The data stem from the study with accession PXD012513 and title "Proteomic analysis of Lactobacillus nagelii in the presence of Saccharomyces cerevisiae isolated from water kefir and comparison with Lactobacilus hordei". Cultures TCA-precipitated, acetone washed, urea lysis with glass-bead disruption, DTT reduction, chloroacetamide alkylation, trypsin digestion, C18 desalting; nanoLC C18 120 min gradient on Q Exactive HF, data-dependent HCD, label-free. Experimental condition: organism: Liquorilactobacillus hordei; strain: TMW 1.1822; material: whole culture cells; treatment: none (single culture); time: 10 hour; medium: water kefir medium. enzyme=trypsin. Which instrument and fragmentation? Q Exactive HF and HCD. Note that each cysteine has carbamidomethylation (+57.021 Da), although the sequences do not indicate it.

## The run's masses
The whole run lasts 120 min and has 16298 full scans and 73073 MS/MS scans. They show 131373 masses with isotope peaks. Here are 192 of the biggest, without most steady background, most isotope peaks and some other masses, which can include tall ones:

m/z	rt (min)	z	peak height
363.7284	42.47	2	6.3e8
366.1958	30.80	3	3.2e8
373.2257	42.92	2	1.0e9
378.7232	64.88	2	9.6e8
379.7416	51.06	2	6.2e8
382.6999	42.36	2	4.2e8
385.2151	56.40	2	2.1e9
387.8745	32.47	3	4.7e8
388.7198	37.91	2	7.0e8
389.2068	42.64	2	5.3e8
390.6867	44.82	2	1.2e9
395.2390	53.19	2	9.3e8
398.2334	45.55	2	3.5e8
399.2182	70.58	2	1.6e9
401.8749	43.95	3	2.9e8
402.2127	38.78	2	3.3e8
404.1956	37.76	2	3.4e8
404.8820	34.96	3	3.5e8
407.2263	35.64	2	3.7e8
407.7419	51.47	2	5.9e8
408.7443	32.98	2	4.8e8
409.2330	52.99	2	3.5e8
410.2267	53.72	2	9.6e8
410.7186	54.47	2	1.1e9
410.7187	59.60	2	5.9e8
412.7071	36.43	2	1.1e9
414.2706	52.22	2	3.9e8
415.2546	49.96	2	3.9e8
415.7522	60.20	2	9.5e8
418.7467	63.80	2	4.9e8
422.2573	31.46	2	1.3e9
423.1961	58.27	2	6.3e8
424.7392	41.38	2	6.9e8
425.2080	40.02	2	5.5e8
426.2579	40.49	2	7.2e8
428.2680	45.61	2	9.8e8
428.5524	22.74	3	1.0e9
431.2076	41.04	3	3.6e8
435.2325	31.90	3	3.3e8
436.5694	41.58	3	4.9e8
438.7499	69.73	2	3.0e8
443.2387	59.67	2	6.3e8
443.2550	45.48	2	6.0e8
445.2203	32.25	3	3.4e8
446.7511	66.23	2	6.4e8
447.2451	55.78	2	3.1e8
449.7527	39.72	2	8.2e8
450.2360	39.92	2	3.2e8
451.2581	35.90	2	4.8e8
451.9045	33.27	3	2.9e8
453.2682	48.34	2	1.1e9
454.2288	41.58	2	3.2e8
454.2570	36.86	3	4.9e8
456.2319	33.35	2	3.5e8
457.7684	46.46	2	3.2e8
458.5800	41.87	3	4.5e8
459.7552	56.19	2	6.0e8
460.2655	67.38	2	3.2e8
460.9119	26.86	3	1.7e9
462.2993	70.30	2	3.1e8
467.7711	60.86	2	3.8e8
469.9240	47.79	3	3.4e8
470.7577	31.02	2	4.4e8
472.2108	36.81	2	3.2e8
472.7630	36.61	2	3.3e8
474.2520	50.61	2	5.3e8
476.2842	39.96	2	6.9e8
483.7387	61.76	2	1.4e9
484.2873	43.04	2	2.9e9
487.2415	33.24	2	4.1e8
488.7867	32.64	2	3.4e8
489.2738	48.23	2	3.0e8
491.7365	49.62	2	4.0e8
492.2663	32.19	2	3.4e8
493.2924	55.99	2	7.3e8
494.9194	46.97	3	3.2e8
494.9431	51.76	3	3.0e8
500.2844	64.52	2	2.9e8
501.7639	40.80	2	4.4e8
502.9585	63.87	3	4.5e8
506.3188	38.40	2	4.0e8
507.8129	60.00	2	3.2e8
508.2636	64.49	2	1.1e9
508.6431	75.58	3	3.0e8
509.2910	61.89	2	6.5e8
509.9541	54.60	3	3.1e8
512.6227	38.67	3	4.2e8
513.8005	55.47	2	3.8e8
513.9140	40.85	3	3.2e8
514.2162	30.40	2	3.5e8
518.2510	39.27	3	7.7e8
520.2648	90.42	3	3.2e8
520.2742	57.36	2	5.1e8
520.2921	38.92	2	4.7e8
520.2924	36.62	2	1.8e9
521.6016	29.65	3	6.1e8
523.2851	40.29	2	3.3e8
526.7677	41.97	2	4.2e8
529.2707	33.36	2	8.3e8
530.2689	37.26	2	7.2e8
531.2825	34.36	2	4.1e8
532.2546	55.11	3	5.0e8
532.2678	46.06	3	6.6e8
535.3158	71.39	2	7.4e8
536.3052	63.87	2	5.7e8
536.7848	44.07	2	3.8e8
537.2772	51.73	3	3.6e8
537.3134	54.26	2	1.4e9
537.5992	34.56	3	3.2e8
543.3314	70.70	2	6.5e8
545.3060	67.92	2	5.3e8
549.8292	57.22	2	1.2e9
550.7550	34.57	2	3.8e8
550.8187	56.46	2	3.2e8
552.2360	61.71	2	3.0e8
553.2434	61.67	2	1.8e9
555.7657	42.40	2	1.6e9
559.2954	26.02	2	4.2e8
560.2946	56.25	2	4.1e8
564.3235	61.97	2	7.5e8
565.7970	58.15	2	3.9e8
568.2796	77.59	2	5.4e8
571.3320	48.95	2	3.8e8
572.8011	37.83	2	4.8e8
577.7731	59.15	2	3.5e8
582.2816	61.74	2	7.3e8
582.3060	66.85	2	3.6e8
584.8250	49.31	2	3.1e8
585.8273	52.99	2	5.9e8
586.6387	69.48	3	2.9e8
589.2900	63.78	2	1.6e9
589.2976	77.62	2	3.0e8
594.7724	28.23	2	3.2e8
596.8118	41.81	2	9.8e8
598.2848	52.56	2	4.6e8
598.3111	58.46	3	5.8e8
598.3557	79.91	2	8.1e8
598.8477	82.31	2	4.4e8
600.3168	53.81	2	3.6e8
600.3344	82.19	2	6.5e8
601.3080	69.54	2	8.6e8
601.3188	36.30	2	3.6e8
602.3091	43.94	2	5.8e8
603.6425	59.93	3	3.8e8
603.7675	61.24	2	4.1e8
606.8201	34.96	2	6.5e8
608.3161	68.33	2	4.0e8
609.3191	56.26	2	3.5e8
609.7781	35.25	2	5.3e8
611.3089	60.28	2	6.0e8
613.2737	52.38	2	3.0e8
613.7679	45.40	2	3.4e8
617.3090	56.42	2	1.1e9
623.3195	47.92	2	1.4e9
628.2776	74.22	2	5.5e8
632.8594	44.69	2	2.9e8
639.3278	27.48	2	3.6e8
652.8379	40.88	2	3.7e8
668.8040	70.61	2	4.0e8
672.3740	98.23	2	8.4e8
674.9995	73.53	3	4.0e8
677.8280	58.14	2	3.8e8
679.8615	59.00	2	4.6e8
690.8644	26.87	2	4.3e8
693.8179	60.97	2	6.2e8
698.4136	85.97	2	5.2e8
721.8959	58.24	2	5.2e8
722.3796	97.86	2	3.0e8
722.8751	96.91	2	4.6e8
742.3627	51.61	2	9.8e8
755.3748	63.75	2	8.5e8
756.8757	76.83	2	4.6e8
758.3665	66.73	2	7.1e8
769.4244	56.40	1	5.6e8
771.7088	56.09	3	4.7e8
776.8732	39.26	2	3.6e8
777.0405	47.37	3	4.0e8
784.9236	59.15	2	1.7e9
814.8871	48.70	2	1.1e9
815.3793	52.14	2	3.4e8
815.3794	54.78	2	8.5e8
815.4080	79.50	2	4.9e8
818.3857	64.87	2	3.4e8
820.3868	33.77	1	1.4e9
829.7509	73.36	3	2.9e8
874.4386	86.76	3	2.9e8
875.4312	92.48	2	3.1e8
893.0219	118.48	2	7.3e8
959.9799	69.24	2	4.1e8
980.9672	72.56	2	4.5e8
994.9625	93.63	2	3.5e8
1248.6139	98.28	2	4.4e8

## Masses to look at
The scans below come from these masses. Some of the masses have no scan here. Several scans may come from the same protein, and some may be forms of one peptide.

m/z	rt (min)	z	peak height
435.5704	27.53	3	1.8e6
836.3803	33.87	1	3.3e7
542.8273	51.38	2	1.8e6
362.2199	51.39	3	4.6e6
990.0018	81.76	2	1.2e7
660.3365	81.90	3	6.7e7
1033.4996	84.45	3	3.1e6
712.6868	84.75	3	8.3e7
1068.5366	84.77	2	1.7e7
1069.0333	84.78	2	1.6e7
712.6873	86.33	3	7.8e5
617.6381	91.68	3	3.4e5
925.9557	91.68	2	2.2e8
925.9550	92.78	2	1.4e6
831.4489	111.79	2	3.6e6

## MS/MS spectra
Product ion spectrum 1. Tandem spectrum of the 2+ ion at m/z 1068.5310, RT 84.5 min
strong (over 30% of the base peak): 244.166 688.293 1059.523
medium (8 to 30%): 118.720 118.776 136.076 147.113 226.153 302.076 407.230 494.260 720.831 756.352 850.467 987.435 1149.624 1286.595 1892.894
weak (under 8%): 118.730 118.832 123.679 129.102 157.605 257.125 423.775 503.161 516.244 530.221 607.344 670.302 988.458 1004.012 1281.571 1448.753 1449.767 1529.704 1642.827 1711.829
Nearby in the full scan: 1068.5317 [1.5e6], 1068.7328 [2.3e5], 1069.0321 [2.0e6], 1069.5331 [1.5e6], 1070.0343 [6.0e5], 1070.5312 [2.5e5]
Best candidate: ERTEGDALDLADATALSYPK
How sure: 99%
Ions assigned: 129.102: y1-H2O, 136.076: imm Y, 147.113: y1, 226.153: y2-H2O, 244.166: y2, 407.230: y3, 494.260: y4, 516.244: b4, 607.344: y5, 670.302: b13-H2O++, 688.293: b6, 720.831: b14-H2O++, 756.352: b15-H2O++, 850.467: y8, 987.435: b9, 1004.012: y19++, 1059.523: parent-H2O++, 1149.624: y11, 1286.595: b12, 1448.753: y14, 1449.767: y14 isotope, 1529.704: b15, 1711.829: b17-H2O, 1892.894: b18

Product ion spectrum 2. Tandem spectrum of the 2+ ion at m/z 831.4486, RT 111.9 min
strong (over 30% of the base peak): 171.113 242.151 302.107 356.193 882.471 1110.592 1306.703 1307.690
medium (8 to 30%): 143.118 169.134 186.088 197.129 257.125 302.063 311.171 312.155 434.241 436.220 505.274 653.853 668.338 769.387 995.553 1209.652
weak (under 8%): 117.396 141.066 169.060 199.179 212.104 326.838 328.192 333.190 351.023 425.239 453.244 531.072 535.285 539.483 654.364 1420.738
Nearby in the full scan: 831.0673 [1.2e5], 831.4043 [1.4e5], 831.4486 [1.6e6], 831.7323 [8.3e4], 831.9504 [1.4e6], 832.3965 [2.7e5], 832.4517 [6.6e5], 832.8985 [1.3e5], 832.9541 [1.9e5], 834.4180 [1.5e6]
Best candidate: VAANPVDILTYATWK
How sure: 99%
Ions assigned: 143.118: a2, 169.134: internal PV-CO, 171.113: b2, 186.088: internal AN, 197.129: internal PV, 212.104: internal NP, 242.151: b3, 257.125: internal AAN, 311.171: internal NPV, 312.155: internal PVD, 333.190: y2, 356.193: b4, 425.239: internal PVDI, 434.241: y3, 436.220: b5-NH3, 453.244: b5, 505.274: y4, 535.285: b6-NH3, 653.853: y11++, 668.338: y5, 769.387: y6, 882.471: y7, 995.553: y8, 1110.592: y9, 1209.652: y10, 1306.703: y11, 1420.738: y12

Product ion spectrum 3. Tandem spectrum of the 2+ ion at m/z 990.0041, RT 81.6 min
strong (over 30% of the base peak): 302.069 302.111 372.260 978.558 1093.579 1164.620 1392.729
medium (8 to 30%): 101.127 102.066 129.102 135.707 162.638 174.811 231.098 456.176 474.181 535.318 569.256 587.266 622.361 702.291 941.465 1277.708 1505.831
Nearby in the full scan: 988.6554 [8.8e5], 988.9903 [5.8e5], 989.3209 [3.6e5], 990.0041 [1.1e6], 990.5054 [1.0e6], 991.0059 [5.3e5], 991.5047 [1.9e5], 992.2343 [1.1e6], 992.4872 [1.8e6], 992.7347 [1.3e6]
Best candidate: TEGDALDLADATALSYPKK
How sure: 99%
Ions assigned: 129.102: y1-H2O, 231.098: b2, 372.260: y3, 456.176: b5-H2O, 474.181: b5, 535.318: y4, 569.256: b6-H2O, 587.266: b6, 622.361: y5, 702.291: b7, 978.558: y9, 1093.579: y10, 1164.620: y11, 1277.708: y12, 1392.729: y13, 1505.831: y14

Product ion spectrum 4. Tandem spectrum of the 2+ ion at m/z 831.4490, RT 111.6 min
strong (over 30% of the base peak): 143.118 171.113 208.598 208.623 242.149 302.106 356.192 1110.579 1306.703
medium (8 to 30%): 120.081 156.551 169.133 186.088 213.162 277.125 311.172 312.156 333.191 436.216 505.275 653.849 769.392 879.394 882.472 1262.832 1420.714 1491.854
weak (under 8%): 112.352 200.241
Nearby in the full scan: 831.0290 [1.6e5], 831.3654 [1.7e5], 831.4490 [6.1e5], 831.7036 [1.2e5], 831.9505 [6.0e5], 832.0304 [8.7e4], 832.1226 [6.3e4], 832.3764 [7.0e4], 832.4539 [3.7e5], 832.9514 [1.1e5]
Same precursor as scan 2 and at about the same time. Recurring here: scan 2's b4, y2, y4, y6, y7, y9, y11 and y11++.
Best candidate: VAANPVDILTYATWK
How sure: 99%
Ions assigned: 143.118: a2, 171.113: b2, 186.088: internal AN, 242.149: b3, 311.172: internal NPV, 312.156: internal PVD, 333.191: y2, 356.192: b4, 436.216: b5-NH3, 505.275: y4, 653.849: y11++, 769.392: y6, 882.472: y7, 1110.579: y9, 1306.703: y11

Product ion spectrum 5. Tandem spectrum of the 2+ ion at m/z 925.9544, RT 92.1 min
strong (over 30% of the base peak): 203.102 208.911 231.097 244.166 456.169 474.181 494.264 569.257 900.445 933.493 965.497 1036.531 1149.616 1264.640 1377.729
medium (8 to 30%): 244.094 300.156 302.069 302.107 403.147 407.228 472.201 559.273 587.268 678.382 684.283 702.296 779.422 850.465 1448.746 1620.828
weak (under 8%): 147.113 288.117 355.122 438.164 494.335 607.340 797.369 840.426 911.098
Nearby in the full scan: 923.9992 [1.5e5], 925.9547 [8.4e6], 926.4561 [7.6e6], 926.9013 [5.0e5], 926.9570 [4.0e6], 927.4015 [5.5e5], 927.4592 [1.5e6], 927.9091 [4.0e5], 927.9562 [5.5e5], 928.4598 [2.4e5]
Relative to scan 3, the neutral mass is about 128.10 Da lighter. The peaks in common include that scan's b2, b5, b6 and b7. Shifted by that mass: that scan's y3 to 244.166 (y2 here), y4 to 407.228 (y3 here), y5 to 494.264 (y4 here), y9 to 850.465 (y8 here), y10 to 965.497 (y9 here).
Best candidate: TEGDALDLADATALSYPK
How sure: 99%
Ions assigned: 147.113: y1, 203.102: a2, 231.097: b2, 244.094: internal GDA, 244.166: y2, 288.117: b3, 300.156: internal DAL, 403.147: b4, 407.228: y3, 456.169: b5-H2O, 474.181: b5, 494.264: y4, 559.273: a6, 569.257: b6-H2O, 587.268: b6, 607.340: y5, 678.382: y6, 684.283: b7-H2O, 702.296: b7, 779.422: y7, 797.369: b8-H2O, 850.465: y8, 965.497: y9, 1036.531: y10, 1149.616: y11, 1264.640: y12, 1377.729: y13, 1448.746: y14, 1620.828: y16

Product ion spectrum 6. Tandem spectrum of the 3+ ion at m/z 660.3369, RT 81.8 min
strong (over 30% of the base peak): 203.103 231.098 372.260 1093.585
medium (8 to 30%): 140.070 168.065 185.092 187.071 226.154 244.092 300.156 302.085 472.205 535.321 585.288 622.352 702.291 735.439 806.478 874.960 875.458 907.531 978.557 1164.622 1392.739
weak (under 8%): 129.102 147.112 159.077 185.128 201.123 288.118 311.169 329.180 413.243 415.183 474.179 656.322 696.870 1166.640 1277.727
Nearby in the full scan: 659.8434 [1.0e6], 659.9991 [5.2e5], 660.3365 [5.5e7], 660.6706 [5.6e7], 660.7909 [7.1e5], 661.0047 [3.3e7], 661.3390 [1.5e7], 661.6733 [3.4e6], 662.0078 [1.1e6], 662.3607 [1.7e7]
The same neutral mass as scan 3, in a different charge state and at about the same time. Recurring here: that scan's b7, y3, y4, y5, y9, y10, y11 and y13.
Best candidate: TEGDALDLADATALSYPKK
How sure: 99%
Ions assigned: 129.102: y1-H2O, 147.112: y1, 159.077: internal EG-CO, 185.128: internal AL, 187.071: internal EG, 201.123: internal LS, 203.103: a2, 226.154: internal PK, 231.098: b2, 244.092: internal GDA, 288.118: b3, 300.156: internal DAL, 372.260: y3, 415.183: internal DALD, 474.179: b5, 535.321: y4, 622.352: y5, 696.870: y13++, 702.291: b7, 735.439: y6, 806.478: y7, 874.960: y17++, 875.458: y17++ isotope, 907.531: y8, 978.557: y9, 1093.585: y10, 1164.622: y11, 1392.739: y13

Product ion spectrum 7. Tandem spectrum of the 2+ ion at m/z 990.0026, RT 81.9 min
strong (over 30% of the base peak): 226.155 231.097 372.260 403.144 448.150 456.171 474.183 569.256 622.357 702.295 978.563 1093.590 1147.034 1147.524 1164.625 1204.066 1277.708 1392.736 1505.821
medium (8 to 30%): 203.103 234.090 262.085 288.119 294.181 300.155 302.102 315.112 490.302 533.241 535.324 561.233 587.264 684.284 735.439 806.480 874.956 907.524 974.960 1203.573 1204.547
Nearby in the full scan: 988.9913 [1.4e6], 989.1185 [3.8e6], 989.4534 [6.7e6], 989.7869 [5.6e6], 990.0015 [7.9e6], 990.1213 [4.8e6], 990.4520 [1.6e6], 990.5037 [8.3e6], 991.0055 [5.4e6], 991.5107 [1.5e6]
The same neutral mass as scan 6, in a different charge state and at about the same time. The peaks in common include that scan's y6, y7, y8, y9, y10, y11, y13 and y17++.
Best candidate: TEGDALDLADATALSYPKK
How sure: 99%
Ions assigned: 203.103: a2, 226.155: internal PK, 231.097: b2, 288.119: b3, 300.155: internal DAL, 372.260: y3, 403.144: b4, 456.171: b5-H2O, 474.183: b5, 535.324: y4, 569.256: b6-H2O, 587.264: b6, 622.357: y5, 684.284: b7-H2O, 702.295: b7, 735.439: y6, 806.480: y7, 874.956: y17++, 907.524: y8, 978.563: y9, 1093.590: y10, 1164.625: y11, 1277.708: y12, 1392.736: y13, 1505.821: y14

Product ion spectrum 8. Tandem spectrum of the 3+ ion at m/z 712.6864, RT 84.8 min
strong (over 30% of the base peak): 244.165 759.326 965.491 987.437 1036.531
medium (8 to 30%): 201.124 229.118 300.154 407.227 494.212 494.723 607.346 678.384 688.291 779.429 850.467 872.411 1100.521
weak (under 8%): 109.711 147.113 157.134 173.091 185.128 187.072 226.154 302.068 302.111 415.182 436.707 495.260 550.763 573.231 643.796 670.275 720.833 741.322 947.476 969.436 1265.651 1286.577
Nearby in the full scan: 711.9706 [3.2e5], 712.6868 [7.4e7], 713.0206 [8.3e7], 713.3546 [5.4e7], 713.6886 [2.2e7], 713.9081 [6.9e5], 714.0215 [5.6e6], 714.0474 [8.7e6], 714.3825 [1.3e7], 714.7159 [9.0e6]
Same neutral mass as scan 1, in a different charge state and at about the same time. Recurring here: scan 1's b6, b9, b12, y1, y2, y3, y5 and y8.
Best candidate: ERTEGDALDLADATALSYPK
How sure: 99%
Ions assigned: 147.113: y1, 157.134: internal AL-CO, 173.091: internal AT, 185.128: internal AL, 187.072: internal EG, 201.124: internal LS, 226.154: y2-H2O, 229.118: internal LD, 244.165: y2, 300.154: internal DAL, 407.227: y3, 415.182: internal DALD, 436.707: b8++, 550.763: b10++, 607.346: y5, 643.796: b12++, 670.275: b6-H2O, 678.384: y6, 688.291: b6, 720.833: b14-H2O++, 741.322: b7-H2O, 759.326: b7, 779.429: y7, 850.467: y8, 872.411: b8, 947.476: y9-H2O, 965.491: y9, 969.436: b9-H2O, 987.437: b9, 1036.531: y10, 1100.521: b10, 1286.577: b12

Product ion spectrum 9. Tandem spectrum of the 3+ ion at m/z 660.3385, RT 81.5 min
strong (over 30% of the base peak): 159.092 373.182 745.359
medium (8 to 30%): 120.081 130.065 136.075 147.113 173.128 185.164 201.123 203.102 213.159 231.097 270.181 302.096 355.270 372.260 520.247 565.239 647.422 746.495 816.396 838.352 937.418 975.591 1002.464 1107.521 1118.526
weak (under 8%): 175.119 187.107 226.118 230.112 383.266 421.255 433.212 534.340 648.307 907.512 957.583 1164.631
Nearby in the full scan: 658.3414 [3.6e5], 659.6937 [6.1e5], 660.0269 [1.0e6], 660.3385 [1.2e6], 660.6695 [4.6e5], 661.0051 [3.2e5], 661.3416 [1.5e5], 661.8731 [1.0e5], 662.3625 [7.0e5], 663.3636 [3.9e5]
Same neutral mass as scan 3, in a different charge state and at about the same time. The peaks in common include that scan's b2, y3 and y11.
Best candidate: TEGDALDLADATALSYPKK
How sure: 90%
Ions assigned: 136.075: imm Y, 147.113: y1, 203.102: a2, 231.097: b2, 372.260: y3, 907.512: y8, 1164.631: y11
Likely co-fragmented peptide: LLHGIIVTQWAPQSGSNR [z=3] - 175.119: y1, 421.255: b4, 433.212: y4, 520.247: y5, 534.340: b5, 647.422: b6, 648.307: y6, 745.359: y7, 746.495: b7, 816.396: y8, 975.591: b9

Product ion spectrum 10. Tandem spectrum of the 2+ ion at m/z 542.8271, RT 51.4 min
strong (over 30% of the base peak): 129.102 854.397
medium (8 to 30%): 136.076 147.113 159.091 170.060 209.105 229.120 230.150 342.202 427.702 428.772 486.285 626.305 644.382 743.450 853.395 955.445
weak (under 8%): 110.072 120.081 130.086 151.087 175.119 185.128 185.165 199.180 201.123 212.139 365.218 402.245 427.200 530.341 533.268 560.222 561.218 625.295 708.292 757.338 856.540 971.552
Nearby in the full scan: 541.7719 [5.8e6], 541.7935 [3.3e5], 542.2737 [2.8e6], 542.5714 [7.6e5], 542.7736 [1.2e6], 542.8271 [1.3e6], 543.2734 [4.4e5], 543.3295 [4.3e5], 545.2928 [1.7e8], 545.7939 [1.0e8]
Best candidate: LDLVNKNLR
How sure: 99%
Ions assigned: 175.119: y1, 201.123: a2, 229.120: b2, 342.202: b3, 402.245: y3, 428.772: y7++, 486.285: y8++, 530.341: y4, 644.382: y5, 743.450: y6, 856.540: y7, 971.552: y8

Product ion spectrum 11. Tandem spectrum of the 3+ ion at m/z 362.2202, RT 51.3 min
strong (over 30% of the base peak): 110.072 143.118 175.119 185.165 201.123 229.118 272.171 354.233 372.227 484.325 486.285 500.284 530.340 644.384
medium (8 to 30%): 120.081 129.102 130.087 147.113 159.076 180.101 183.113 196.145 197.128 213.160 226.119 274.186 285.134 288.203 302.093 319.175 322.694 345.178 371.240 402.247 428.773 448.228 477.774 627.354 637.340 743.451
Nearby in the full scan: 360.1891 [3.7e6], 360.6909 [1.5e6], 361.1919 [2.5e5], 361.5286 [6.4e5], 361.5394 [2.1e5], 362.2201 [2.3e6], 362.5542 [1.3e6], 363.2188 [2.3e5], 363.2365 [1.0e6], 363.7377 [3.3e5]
The same neutral mass as scan 10, in a different charge state and at about the same time. Recurring here: scan 10's b2, y1, y3, y4, y5, y6, y7++ and y8++.
Best candidate: LDLVNKNLR
How sure: 99%
Ions assigned: 175.119: y1, 185.165: internal LV-CO, 201.123: a2, 213.160: internal LV, 229.118: b2, 288.203: y2, 322.694: y5++, 372.227: y6++, 402.247: y3, 428.773: y7++, 477.774: y8-NH3++, 486.285: y8++, 530.340: y4, 627.354: y5-NH3, 644.384: y5, 743.451: y6

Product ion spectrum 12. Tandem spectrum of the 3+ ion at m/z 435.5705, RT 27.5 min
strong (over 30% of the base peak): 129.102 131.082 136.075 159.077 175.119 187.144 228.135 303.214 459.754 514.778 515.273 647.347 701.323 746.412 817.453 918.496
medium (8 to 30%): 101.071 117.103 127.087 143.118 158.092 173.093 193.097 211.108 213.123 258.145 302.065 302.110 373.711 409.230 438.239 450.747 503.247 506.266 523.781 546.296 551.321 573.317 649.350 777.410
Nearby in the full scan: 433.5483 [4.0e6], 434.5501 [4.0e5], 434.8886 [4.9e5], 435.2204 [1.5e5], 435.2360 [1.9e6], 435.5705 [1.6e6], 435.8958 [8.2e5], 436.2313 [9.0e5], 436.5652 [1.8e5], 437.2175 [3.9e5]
Best candidate: unassigned

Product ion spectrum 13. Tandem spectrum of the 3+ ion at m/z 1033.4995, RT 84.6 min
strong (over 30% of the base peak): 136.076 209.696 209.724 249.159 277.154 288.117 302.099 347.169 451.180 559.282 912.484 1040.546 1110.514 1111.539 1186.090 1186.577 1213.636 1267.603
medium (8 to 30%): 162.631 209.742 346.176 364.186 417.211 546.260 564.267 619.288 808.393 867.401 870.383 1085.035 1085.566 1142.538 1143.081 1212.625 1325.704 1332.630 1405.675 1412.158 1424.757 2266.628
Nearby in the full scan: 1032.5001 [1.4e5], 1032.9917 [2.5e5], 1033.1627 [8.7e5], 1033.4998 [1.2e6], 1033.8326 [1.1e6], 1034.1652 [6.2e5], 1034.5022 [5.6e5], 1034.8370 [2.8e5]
Best candidate: IYSAEYSDCADADLVVITAGAPQKPGETR picked at isotope +1
How sure: 90%
Ions assigned: 136.076: imm Y, 249.159: a2, 277.154: b2, 288.117: internal SAE, 302.099: internal DAD, 346.176: b3-H2O, 364.186: b3, 417.211: b4-H2O, 451.180: internal YSAE, 546.260: b5-H2O, 559.282: y5, 564.267: b5, 912.484: y8, 1040.546: y10, 1085.035: y21++, 1186.090: y23++, 1212.625: y12, 1213.636: y12 isotope, 1267.603: y24++, 1325.704: y13

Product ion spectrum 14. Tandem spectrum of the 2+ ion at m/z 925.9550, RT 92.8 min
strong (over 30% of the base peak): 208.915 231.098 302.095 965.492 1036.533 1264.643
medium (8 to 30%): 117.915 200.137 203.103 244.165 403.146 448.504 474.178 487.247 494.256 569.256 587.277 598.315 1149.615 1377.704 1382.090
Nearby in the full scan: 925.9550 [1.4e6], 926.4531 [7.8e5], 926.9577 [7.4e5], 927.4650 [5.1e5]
Same precursor as scan 5. The peaks in common include that scan's b4, b5, y2, y4, y9, y10, y11 and y12.
Best candidate: TEGDALDLADATALSYPK
How sure: 99%
Ions assigned: 203.103: a2, 231.098: b2, 244.165: y2, 403.146: b4, 474.178: b5, 494.256: y4, 569.256: b6-H2O, 965.492: y9, 1036.533: y10, 1149.615: y11, 1264.643: y12

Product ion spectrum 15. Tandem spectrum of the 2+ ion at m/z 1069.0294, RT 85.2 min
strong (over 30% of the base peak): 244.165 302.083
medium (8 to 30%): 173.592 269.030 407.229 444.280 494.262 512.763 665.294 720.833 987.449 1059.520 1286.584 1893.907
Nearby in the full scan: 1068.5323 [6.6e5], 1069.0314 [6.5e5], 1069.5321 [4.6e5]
Best candidate: ERTEGDALDLADATALSYPK picked at isotope +1
How sure: 90%
Ions assigned: 244.165: y2, 407.229: y3, 494.262: y4, 720.833: b14-H2O++, 987.449: b9, 1059.520: parent-H2O++, 1286.584: b12

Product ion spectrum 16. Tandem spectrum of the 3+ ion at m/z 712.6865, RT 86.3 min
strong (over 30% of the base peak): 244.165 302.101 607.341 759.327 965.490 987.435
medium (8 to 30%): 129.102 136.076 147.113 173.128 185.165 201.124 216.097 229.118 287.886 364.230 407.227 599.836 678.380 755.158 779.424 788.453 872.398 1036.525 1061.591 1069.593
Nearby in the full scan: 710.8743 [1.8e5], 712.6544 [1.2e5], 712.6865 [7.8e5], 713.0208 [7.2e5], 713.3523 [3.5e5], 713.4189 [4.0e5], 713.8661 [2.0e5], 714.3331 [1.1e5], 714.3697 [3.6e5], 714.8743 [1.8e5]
Same precursor as scan 8, but 2 min later. Recurring here: that scan's y1, y2, y3, y5, y6, y7, y9 and y10.
Best candidate: ERTEGDALDLADATALSYPK
How sure: 99%
Ions assigned: 129.102: y1-H2O, 136.076: imm Y, 147.113: y1, 173.128: internal LS-CO, 201.124: internal LS, 229.118: internal LD, 244.165: y2, 407.227: y3, 607.341: y5, 678.380: y6, 759.327: b7, 779.424: y7, 872.398: b8, 965.490: y9, 987.435: b9, 1036.525: y10

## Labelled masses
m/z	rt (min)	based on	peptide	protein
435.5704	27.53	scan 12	unknown	-
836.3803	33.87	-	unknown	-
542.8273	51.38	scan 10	LDLVNKNLR	ldh
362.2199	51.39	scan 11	LDLVNKNLR	ldh
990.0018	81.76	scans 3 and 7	TEGDALDLADATALSYPKK	ldh
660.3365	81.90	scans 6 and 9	TEGDALDLADATALSYPKK	ldh
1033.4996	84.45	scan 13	IYSAEYSDCADADLVVITAGAPQKPGETR picked at isotope +1	ldh
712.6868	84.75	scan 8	ERTEGDALDLADATALSYPK	ldh
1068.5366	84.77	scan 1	ERTEGDALDLADATALSYPK	ldh
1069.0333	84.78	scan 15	ERTEGDALDLADATALSYPK picked at isotope +1	ldh
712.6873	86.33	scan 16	ERTEGDALDLADATALSYPK	ldh
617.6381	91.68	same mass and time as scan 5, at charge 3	TEGDALDLADATALSYPK	ldh
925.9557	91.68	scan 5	TEGDALDLADATALSYPK	ldh
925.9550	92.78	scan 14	TEGDALDLADATALSYPK	ldh
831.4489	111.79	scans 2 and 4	VAANPVDILTYATWK	ldh

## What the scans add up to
- Scans 1, 2, 3, 4, 5, 6, 7, 8, 9, 10, 11, 13, 14, 15 and 16: 6 peptides of L-lactate dehydrogenase (ldh, A0A3Q8CCF5, Liquorilactobacillus hordei). These scans cover residues 43-101 and 121-135 of its 320 residues.